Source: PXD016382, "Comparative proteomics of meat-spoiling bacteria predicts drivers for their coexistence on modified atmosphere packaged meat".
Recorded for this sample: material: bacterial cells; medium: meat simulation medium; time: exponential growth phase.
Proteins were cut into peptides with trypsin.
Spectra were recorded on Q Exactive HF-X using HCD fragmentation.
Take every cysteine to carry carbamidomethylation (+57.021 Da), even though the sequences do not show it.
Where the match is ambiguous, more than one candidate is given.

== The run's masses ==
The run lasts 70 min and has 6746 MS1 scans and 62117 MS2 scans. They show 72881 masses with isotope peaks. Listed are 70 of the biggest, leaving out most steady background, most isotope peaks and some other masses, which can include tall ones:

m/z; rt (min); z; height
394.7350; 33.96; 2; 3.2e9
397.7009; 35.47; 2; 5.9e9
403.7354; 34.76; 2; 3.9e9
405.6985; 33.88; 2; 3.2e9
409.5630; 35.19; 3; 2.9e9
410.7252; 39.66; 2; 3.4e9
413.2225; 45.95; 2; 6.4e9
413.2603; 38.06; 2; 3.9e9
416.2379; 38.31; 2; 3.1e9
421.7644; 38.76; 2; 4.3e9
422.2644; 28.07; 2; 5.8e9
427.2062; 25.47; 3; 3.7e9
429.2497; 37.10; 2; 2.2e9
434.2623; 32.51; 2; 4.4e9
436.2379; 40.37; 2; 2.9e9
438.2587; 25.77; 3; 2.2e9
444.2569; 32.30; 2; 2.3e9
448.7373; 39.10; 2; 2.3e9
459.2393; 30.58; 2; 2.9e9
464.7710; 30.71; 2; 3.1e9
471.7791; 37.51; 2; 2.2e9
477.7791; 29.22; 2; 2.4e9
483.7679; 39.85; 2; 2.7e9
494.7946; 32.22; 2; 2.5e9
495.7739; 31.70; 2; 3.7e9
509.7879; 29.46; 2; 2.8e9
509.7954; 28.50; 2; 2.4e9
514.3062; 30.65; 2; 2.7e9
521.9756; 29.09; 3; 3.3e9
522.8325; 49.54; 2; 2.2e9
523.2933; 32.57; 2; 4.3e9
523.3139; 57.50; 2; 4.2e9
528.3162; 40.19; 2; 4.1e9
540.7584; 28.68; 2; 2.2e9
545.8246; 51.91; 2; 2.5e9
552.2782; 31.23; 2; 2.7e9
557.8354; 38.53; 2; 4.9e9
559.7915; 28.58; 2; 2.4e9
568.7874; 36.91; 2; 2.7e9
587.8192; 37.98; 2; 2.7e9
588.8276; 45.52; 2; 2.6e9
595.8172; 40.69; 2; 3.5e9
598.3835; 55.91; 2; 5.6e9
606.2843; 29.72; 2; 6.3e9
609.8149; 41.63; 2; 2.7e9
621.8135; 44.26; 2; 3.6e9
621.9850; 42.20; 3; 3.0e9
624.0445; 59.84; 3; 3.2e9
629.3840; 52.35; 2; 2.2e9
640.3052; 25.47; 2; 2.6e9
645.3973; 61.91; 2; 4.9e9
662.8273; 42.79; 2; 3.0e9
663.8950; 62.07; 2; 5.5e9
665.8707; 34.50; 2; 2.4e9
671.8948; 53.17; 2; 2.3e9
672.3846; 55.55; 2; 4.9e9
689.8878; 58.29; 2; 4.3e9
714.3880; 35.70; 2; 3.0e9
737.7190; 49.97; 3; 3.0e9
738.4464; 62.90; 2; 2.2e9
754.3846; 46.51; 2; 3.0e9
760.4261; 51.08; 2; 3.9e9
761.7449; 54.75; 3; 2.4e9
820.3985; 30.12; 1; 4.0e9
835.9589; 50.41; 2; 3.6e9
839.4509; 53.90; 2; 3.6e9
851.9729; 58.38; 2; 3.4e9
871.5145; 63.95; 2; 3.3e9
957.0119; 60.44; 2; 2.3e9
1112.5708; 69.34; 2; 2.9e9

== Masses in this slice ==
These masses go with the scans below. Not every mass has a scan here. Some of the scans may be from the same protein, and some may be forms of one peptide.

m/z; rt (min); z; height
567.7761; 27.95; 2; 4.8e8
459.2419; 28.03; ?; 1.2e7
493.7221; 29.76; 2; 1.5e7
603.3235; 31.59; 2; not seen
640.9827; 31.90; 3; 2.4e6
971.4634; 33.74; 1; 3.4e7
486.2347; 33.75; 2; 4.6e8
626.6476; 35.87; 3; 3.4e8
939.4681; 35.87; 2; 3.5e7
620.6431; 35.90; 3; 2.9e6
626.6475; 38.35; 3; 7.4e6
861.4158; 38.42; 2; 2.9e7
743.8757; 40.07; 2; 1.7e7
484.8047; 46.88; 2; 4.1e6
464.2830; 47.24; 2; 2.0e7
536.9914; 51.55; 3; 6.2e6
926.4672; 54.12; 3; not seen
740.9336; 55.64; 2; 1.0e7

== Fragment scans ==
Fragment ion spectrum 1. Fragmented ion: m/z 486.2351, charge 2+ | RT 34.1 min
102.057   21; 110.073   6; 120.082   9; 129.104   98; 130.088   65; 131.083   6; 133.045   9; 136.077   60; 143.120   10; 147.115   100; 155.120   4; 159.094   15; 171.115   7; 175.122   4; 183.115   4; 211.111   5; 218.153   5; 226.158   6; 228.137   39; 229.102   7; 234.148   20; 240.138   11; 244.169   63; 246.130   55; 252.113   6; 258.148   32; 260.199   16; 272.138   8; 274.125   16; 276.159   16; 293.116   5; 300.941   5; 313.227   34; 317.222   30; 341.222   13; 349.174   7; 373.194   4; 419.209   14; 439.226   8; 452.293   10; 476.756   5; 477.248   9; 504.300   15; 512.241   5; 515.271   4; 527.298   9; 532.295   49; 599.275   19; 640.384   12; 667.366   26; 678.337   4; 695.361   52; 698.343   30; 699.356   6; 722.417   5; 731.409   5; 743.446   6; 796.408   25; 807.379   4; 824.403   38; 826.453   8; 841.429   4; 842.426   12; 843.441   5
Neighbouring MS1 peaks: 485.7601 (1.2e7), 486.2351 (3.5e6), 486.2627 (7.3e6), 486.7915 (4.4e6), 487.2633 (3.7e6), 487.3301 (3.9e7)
Peptide: CLVSYDSK 0.99
Source protein: DUF1797 domain-containing protein (CKN69_07990, A0A2R7ZZF7)
Interpreted peaks:
147.115,y1
234.148,y2
349.174,y3
512.241,y4
599.275,y5
698.343,y6
274.125,b2
373.194,b3
129.104,y1-18
130.088,y1-17
133.045,a1
246.130,a2
136.077,Imm-Y

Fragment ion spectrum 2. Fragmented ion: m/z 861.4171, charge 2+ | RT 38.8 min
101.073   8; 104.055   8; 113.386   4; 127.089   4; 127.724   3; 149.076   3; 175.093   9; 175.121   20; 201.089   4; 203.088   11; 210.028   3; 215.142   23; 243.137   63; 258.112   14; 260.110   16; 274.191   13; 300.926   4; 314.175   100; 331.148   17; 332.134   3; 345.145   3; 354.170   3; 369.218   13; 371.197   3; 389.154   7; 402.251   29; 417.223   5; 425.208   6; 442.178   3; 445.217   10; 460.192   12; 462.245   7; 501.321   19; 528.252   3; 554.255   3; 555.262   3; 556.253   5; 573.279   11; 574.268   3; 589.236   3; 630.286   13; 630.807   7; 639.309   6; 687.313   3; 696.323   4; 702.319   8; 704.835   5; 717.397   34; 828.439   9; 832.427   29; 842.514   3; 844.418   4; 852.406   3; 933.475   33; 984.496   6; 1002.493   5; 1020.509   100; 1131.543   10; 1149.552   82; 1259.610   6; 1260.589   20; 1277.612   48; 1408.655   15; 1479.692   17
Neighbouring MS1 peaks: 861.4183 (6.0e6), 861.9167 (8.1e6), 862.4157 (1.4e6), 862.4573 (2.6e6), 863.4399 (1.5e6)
Peptide: LEAMQESTDSEVQVR 0.99
Source protein: DUF1797 domain-containing protein (CKN69_07990, A0A2R7ZZF7)
Interpreted peaks:
175.121,y1
274.191,y2
402.251,y3
501.321,y4
717.397,y6
832.427,y7
933.475,y8
1020.509,y9
1149.552,y10
1277.612,y11
639.309,y11^2
1408.655,y12
704.835,y12^2
1479.692,y13
243.137,b2
314.175,b3
445.217,b4
573.279,b5
702.319,b6
1002.493,y9-18
1131.543,y10-18
1259.610,y11-18
1260.589,y11-17
696.323,y12-17^2
555.262,b5-18
556.253,b5-17
215.142,a2
417.223,a4
852.406,prec-18^2
175.093,internal AM-28
201.089,internal EA
203.088,internal AM
258.112,internal QE
260.110,internal MQ
331.148,internal AMQ
332.134,internal EAM
345.145,internal QES
389.154,internal MQE
460.192,internal EAMQ
101.073,Imm-Q
104.055,Imm-M

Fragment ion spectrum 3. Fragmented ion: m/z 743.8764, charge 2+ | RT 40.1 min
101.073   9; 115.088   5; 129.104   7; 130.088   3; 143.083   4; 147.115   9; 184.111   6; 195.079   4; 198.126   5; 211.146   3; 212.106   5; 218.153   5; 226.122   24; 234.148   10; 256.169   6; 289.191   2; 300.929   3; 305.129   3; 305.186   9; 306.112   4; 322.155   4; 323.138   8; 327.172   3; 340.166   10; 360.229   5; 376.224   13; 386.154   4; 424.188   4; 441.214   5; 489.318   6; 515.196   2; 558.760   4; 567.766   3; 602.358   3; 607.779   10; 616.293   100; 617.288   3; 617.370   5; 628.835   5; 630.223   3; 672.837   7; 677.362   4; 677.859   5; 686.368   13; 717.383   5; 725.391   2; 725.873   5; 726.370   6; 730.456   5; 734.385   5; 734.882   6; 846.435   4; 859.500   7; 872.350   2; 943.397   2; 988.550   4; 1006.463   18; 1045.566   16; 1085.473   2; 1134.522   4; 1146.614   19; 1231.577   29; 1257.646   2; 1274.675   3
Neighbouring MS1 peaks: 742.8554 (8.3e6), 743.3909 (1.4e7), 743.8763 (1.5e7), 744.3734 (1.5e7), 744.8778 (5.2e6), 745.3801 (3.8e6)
Peptide: AAIPQCEDIEAAAK 0.99
Source protein: Alpha-ketoacid dehydrogenase subunit beta (CKN69_08865, A0A2R7ZVS2)
Interpreted peaks:
147.115,y1
218.153,y2
289.191,y3
360.229,y4
602.358,y6
717.383,y7
846.435,y8
1006.463,y9
1134.522,y10
567.766,y10^2
1231.577,y11
616.293,y11^2
672.837,y12^2
143.083,b2
256.169,b3
129.104,y1-18
130.088,y1-17
558.760,y10-18^2
607.779,y11-17^2
115.088,a2
198.126,internal PQ-28
211.146,internal IP
226.122,internal PQ
386.154,internal PQC
515.196,internal PQCE
630.223,internal PQCED
101.073,Imm-Q

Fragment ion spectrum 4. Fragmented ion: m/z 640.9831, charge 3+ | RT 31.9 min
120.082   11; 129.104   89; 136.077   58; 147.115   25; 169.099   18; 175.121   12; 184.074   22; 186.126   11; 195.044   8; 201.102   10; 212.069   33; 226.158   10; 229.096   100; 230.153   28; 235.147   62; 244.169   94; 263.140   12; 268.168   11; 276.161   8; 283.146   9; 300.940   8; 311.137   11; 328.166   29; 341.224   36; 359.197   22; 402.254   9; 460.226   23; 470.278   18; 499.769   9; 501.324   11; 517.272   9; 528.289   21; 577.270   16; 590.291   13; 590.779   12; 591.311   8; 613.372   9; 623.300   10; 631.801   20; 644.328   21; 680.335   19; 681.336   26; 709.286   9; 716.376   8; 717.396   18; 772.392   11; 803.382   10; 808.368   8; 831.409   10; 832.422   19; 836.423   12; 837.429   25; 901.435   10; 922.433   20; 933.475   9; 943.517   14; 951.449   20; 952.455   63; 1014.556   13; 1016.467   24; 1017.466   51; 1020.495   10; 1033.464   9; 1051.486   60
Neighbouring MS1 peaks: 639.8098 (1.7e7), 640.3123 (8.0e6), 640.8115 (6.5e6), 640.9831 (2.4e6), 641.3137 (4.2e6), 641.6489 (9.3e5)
Peptide: unknown

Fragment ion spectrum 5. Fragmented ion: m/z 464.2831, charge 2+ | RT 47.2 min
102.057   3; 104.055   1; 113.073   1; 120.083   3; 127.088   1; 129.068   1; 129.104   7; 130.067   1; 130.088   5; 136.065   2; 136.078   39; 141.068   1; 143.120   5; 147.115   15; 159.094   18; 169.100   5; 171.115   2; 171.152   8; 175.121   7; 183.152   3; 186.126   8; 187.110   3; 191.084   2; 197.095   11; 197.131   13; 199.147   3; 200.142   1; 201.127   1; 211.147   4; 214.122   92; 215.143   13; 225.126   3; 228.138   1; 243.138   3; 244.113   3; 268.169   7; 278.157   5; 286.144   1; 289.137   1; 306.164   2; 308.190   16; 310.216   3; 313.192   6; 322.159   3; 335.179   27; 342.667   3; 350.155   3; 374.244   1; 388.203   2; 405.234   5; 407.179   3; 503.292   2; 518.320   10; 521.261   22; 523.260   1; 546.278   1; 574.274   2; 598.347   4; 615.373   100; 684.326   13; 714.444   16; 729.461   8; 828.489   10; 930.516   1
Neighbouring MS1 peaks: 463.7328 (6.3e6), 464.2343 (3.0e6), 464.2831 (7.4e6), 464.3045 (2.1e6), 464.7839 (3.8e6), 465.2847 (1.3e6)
Peptide: VNVPLVMR 0.99
Source protein: Alpha-ketoacid dehydrogenase subunit beta (CKN69_08865, A0A2R7ZVS2)
Interpreted peaks:
175.121,y1
306.164,y2
405.234,y3
518.320,y4
615.373,y5
308.190,y5^2
714.444,y6
828.489,y7
214.122,b2
313.192,b3
289.137,y2-17
388.203,y3-17
598.347,y5-17
197.095,b2-17
186.126,a2
183.152,internal PL-28
197.131,internal VP
211.147,internal PL
310.216,internal VPL
104.055,Imm-M

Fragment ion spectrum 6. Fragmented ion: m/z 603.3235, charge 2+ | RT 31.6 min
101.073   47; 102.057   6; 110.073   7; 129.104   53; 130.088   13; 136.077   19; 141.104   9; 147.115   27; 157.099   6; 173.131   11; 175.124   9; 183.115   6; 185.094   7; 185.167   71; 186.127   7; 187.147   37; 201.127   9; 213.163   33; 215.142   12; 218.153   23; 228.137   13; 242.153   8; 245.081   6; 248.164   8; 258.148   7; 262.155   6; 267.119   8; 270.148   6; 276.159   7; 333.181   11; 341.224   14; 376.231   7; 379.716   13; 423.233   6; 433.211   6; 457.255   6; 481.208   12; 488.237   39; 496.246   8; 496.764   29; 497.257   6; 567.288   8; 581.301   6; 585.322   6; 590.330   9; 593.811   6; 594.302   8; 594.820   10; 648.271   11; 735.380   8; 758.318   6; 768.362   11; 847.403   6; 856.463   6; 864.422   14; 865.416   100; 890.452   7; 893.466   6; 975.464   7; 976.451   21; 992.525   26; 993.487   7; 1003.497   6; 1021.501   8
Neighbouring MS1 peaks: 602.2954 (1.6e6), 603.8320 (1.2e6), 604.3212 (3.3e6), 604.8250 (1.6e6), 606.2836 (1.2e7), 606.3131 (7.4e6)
Peptide: VIQPSNAYDAK 0.90
Source protein: Alpha-ketoacid dehydrogenase subunit beta (CKN69_08865, A0A2R7ZVS2)
Interpreted peaks:
147.115,y1
218.153,y2
333.181,y3
496.246,y4
567.288,y5
768.362,y7
865.416,y8
433.211,y8^2
213.163,b2
341.224,b3
129.104,y1-18
130.088,y1-17
201.127,y2-17
847.403,y8-18
975.464,y9-18
976.451,y9-17
488.237,y9-18^2
185.167,a2
157.099,internal PS-28
185.094,internal PS
242.153,internal IQ
648.271,internal PSNAYD
101.073,Imm-Q
136.077,Imm-Y

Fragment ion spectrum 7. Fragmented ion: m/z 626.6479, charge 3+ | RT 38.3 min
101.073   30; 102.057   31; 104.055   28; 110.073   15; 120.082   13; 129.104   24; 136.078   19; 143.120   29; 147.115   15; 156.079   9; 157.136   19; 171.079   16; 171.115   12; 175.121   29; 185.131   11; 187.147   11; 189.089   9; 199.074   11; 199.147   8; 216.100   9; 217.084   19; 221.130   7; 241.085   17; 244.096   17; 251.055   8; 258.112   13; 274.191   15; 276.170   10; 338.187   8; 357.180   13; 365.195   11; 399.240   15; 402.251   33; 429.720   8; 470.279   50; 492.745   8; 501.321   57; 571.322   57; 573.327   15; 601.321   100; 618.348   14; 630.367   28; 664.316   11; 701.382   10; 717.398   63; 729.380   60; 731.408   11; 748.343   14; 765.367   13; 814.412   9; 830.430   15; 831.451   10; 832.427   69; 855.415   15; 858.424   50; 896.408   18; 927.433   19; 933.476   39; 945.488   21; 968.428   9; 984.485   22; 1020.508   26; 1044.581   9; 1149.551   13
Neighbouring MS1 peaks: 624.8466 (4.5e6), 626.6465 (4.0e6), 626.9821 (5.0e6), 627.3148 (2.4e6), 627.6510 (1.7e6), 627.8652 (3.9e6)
Relative to scan 2, this peptide measures about 156.10 Da heavier. The peaks in common include that scan's y2, y3, y4, y6, y7, y8, y9 and y10. Moved by the same mass: that scan's b2 to 399.240 (b3 here), b3 to 470.279 (b4 here), b4 to 601.321 (b5 here), b5 to 729.380 (b6 here), b6 to 858.424 (b7 here).
Peptide: RLEAMQESTDSEVQVR 0.99
Source protein: DUF1797 domain-containing protein (CKN69_07990, A0A2R7ZZF7)
Interpreted peaks:
175.121,y1
274.191,y2
402.251,y3
501.321,y4
630.367,y5
717.398,y6
832.427,y7
933.476,y8
1020.508,y9
1149.551,y10
399.240,b3
470.279,b4
601.321,b5
729.380,b6
365.195,b6^2
858.424,b7
429.720,b7^2
814.412,y7-18
573.327,a5
701.382,a6
830.430,a7
171.079,internal ST-18
189.089,internal ST
199.074,internal ES-18
217.084,internal ES
258.112,internal QE
101.073,Imm-Q
102.057,Imm-E
104.055,Imm-M
Looks chimeric with: NELMTPNDYR (2+, m/z 626.79): b2 244.096, y2 338.187, b3 357.180, y5 664.316, y6 765.367, y7 896.408

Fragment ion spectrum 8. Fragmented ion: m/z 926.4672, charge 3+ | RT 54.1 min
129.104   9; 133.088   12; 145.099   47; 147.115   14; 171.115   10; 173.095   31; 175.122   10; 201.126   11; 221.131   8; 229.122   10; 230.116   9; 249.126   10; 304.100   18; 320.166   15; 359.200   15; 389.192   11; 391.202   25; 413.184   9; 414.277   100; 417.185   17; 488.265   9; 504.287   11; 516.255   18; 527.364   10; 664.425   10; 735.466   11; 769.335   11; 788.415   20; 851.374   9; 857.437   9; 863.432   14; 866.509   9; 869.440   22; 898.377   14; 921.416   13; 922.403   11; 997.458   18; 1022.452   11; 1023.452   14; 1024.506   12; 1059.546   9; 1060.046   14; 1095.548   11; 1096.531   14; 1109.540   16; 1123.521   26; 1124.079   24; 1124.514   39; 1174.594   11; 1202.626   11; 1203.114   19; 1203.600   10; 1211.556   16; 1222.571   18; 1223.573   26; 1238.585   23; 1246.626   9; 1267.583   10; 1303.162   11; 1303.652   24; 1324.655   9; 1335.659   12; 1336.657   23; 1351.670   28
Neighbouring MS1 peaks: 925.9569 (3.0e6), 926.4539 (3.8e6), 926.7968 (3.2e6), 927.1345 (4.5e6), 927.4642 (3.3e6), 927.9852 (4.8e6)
Peptide: TAGGSGTGAAAQHSQSLENWMAHIPGLK 0.90
Source protein: Alpha-ketoacid dehydrogenase subunit beta (CKN69_08865, A0A2R7ZVS2)
Interpreted peaks:
147.115,y1
414.277,y4
527.364,y5
664.425,y6
735.466,y7
866.509,y8
1059.546,y19^2
1303.162,y26^2
173.095,b2
230.116,b3
129.104,y1-18
413.184,b6-18
1222.571,b25-17^2
145.099,a2
1060.046,y19^2 13C
1303.652,y26^2 13C
Looks chimeric with: GMDIVIVTTANTDEESR (2+, m/z 925.96): y1 175.122, b3 304.100, y3 391.202, b4 417.185, b5 516.255, y9 1022.452, y12 1335.659

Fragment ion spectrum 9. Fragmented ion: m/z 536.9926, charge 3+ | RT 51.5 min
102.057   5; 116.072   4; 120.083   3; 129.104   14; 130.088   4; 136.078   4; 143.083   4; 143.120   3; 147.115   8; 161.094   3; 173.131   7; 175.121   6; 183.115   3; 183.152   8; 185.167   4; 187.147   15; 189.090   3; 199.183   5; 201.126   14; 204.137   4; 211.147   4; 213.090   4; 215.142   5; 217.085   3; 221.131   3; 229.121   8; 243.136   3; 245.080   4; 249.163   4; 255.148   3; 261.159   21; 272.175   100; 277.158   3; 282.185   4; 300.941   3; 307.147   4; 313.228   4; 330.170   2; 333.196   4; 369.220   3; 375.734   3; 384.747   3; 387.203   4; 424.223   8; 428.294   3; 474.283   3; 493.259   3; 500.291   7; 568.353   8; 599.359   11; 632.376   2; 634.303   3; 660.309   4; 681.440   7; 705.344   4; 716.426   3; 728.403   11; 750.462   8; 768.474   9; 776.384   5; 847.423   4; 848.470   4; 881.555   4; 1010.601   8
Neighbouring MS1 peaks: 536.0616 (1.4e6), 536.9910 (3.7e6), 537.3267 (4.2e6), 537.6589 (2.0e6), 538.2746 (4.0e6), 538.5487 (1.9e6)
Peptide: KLAPTGISLEVIDPR 0.90
Source protein: Alpha-ketoacid dehydrogenase subunit beta (CKN69_08865, A0A2R7ZVS2)
Interpreted peaks:
175.121,y1
272.175,y2
387.203,y3
500.291,y4
599.359,y5
728.403,y6
313.228,b3
568.353,b6
681.440,b7
768.474,b8
881.555,b9
1010.601,b10
255.148,y2-17
750.462,b8-18
375.734,b8-18^2
173.131,internal IS-28
183.115,internal IS-18
201.126,internal IS
213.090,internal DP
215.142,internal LE-28
229.121,internal EV
243.136,internal LE
282.185,internal LAP
330.170,internal SLE
369.220,internal PTGI
102.057,Imm-E

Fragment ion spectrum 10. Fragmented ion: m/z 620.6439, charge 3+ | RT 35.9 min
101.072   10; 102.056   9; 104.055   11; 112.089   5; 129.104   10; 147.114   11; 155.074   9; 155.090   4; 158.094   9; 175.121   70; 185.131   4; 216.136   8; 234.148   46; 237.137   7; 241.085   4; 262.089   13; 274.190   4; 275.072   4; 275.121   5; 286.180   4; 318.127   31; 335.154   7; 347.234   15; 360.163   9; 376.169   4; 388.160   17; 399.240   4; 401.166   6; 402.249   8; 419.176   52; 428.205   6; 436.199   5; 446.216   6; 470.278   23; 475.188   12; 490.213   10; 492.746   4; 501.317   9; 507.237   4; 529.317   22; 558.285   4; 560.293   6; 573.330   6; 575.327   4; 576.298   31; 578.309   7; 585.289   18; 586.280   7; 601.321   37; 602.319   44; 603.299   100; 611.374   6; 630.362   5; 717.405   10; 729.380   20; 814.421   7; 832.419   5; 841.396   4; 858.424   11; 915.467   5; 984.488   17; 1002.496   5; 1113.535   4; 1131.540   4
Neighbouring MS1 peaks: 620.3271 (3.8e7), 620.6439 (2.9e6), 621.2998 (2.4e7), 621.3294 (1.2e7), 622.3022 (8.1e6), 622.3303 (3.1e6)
Compared with scan 7, this peptide measures about 18.01 Da lighter. The peaks in common include that scan's b7, y1, y2, y3, y4, y5, y6 and y7. Shifted by that mass: that scan's y8 to 915.467, y9 to 1002.496, y10 to 1131.540.
Peptide: RLEAMQEST[Dehydrated]DSEVQVR 0.55 / RLEAMQESTD[Dehydrated]SEVQVR 0.20 / RLEAMQES[Dehydrated]TDSEVQVR 0.10
Source protein: DUF1797 domain-containing protein (CKN69_07990, A0A2R7ZZF7)
Interpreted peaks for the first candidate:
175.121,y1
274.190,y2
402.249,y3
501.317,y4
630.362,y5
717.405,y6
832.419,y7
915.467,y8
1002.496,y9
1131.540,y10
399.240,b3
470.278,b4
601.321,b5
729.380,b6
858.424,b7
158.094,y1-17
814.421,y7-18
984.488,y9-18
492.746,y9-18^2
1113.535,y10-18
841.396,b7-17
101.072,Imm-Q
102.056,Imm-E
104.055,Imm-M
112.089,Imm-R-17

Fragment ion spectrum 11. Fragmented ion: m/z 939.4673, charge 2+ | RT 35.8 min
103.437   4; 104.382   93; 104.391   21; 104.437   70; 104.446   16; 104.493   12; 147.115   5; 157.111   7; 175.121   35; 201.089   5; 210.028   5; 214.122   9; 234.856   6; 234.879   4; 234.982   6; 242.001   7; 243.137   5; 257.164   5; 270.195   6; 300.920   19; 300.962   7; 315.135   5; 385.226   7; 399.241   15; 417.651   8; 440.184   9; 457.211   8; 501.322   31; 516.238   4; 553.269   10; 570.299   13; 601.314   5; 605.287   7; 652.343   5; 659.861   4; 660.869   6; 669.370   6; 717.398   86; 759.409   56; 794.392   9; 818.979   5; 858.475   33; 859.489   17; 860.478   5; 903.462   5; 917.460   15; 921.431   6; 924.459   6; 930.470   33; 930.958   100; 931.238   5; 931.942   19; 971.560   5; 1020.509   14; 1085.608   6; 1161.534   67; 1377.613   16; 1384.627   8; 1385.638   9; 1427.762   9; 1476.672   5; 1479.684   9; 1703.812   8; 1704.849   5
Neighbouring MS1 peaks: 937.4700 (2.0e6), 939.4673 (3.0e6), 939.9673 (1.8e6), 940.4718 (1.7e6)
Same neutral mass as scan 7, in a different charge state, but 3 min earlier. Recurring here: scan 7's b3, y1, y4, y6 and y9.
Peptide: RLEAMQESTDSEVQVR 0.99
Source protein: DUF1797 domain-containing protein (CKN69_07990, A0A2R7ZZF7)
Interpreted peaks:
175.121,y1
501.322,y4
717.398,y6
1020.509,y9
1479.684,y13
270.195,b2
399.241,b3
1161.534,b10
1377.613,b12
1476.672,b13
1703.812,b15
157.111,y1-18
257.164,y2-17
385.226,y3-17
930.470,prec-18^2
930.958,prec-17^2

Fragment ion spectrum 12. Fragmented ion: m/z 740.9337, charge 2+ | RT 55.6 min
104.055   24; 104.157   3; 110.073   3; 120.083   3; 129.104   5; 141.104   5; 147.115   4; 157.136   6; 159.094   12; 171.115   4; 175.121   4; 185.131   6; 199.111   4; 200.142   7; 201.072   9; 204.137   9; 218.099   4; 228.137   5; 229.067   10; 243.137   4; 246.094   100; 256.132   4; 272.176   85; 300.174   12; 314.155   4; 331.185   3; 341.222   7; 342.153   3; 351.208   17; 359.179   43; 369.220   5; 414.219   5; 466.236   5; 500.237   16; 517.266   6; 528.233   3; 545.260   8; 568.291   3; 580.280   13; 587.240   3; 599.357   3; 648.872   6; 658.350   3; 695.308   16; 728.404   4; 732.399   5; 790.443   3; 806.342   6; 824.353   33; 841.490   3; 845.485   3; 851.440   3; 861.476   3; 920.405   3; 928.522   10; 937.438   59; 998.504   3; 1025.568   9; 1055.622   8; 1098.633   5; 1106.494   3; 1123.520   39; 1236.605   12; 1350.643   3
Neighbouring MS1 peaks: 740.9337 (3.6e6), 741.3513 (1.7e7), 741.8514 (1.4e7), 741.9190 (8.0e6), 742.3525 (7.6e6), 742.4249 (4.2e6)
Relative to scan 9, this peptide measures about 128.10 Da lighter. The peaks in common include that scan's y1, y2, y5 and y6. Moved by the same mass: that scan's b3 to 185.131 (b2 here).
Peptide: LAPTGISLEVIDPR 0.99
Source protein: Alpha-ketoacid dehydrogenase subunit beta (CKN69_08865, A0A2R7ZVS2)
Interpreted peaks:
175.121,y1
272.176,y2
599.357,y5
728.404,y6
841.490,y7
928.522,y8
1098.633,y10
648.872,y12^2
185.131,b2
157.136,a2
Looks chimeric with: MNLWLEDNDFGK (2+, m/z 741.35): y1 147.115, y2 204.137, b2 246.094, y3 351.208, b3 359.179, y4 466.236, b4 545.260, y5 580.280, b5 658.350, y6 695.308, y7 824.353, y8 937.438, y9 1123.520, y10 1236.605, y11 1350.643

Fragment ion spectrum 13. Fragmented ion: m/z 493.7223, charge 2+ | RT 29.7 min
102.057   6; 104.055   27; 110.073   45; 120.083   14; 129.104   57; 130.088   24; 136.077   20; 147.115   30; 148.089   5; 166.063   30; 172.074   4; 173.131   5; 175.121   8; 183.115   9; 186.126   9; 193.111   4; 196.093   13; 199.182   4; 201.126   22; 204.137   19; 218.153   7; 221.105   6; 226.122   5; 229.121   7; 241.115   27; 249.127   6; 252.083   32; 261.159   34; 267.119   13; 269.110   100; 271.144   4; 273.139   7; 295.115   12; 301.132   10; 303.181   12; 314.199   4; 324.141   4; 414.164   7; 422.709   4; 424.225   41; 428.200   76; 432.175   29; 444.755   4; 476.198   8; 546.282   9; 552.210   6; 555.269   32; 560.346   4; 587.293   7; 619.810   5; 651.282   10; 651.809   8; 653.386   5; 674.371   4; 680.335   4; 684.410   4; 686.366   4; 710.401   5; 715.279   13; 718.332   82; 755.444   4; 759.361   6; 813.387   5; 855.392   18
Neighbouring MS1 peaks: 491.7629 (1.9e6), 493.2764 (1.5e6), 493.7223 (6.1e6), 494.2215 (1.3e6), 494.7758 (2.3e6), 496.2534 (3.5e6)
Peptide: MHYMYGGK 0.99
Source protein: Alpha-ketoacid dehydrogenase subunit beta (CKN69_08865, A0A2R7ZVS2)
Interpreted peaks:
147.115,y1
204.137,y2
261.159,y3
424.225,y4
555.269,y5
718.332,y6
855.392,y7
428.200,y7^2
269.110,b2
432.175,b3
129.104,y1-18
130.088,y1-17
186.126,y2-18
414.164,b3-18
241.115,a2
267.119,internal YM-28
273.139,internal HY-28
295.115,internal YM
301.132,internal HY
104.055,Imm-M
110.073,Imm-H
136.077,Imm-Y

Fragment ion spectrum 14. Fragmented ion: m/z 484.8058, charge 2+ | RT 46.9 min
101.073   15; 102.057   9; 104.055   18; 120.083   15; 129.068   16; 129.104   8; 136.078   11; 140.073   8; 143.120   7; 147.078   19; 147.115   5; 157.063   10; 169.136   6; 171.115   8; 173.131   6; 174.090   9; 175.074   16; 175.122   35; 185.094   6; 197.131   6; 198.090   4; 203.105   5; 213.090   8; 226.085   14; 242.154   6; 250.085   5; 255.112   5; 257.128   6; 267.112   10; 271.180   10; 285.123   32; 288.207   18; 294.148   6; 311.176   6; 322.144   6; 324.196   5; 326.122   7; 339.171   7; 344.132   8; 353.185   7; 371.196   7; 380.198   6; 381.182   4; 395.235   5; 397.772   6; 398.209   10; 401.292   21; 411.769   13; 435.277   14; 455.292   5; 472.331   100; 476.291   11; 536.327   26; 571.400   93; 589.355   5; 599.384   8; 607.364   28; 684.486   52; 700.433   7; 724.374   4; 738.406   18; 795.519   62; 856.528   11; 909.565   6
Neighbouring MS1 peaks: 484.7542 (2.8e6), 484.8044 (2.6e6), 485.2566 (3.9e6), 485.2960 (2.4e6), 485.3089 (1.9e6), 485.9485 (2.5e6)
Peptide: not identified

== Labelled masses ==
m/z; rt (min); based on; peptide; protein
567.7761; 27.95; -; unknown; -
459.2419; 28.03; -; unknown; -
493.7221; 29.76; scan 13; MHYMYGGK; Alpha-ketoacid dehydrogenase subunit beta (A0A2R7ZVS2)
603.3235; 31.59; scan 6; VIQPSNAYDAK; Alpha-ketoacid dehydrogenase subunit beta (A0A2R7ZVS2)
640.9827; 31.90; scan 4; unknown; -
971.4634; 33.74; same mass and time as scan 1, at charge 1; CLVSYDSK; DUF1797 domain-containing protein (A0A2R7ZZF7)
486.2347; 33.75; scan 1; CLVSYDSK; DUF1797 domain-containing protein (A0A2R7ZZF7)
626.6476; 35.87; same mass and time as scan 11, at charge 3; RLEAMQESTDSEVQVR; DUF1797 domain-containing protein (A0A2R7ZZF7)
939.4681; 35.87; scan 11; RLEAMQESTDSEVQVR; DUF1797 domain-containing protein (A0A2R7ZZF7)
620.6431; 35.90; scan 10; RLEAMQEST[Dehydrated]DSEVQVR (site uncertain); DUF1797 domain-containing protein (A0A2R7ZZF7)
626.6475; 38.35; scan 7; RLEAMQESTDSEVQVR; DUF1797 domain-containing protein (A0A2R7ZZF7)
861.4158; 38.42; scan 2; LEAMQESTDSEVQVR; DUF1797 domain-containing protein (A0A2R7ZZF7)
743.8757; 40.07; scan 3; AAIPQCEDIEAAAK; Alpha-ketoacid dehydrogenase subunit beta (A0A2R7ZVS2)
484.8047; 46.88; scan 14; unknown; -
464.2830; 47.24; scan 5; VNVPLVMR; Alpha-ketoacid dehydrogenase subunit beta (A0A2R7ZVS2)
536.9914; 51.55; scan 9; KLAPTGISLEVIDPR; Alpha-ketoacid dehydrogenase subunit beta (A0A2R7ZVS2)
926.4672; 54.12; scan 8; TAGGSGTGAAAQHSQSLENWMAHIPGLK; Alpha-ketoacid dehydrogenase subunit beta (A0A2R7ZVS2)
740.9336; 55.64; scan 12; LAPTGISLEVIDPR; Alpha-ketoacid dehydrogenase subunit beta (A0A2R7ZVS2)

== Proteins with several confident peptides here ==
- Scans 1, 2, 7, 10 and 11: 3 peptides of DUF1797 domain-containing protein (CKN69_07990, A0A2R7ZZF7). These scans cover residues 12-27 and 37-44 of its 77 residues.
- Scans 3, 5, 6, 8, 9, 12 and 13: 7 peptides of Alpha-ketoacid dehydrogenase subunit beta (CKN69_08865, A0A2R7ZVS2). These scans cover residues 101-155, 222-236 and 308-321 of its 329 residues.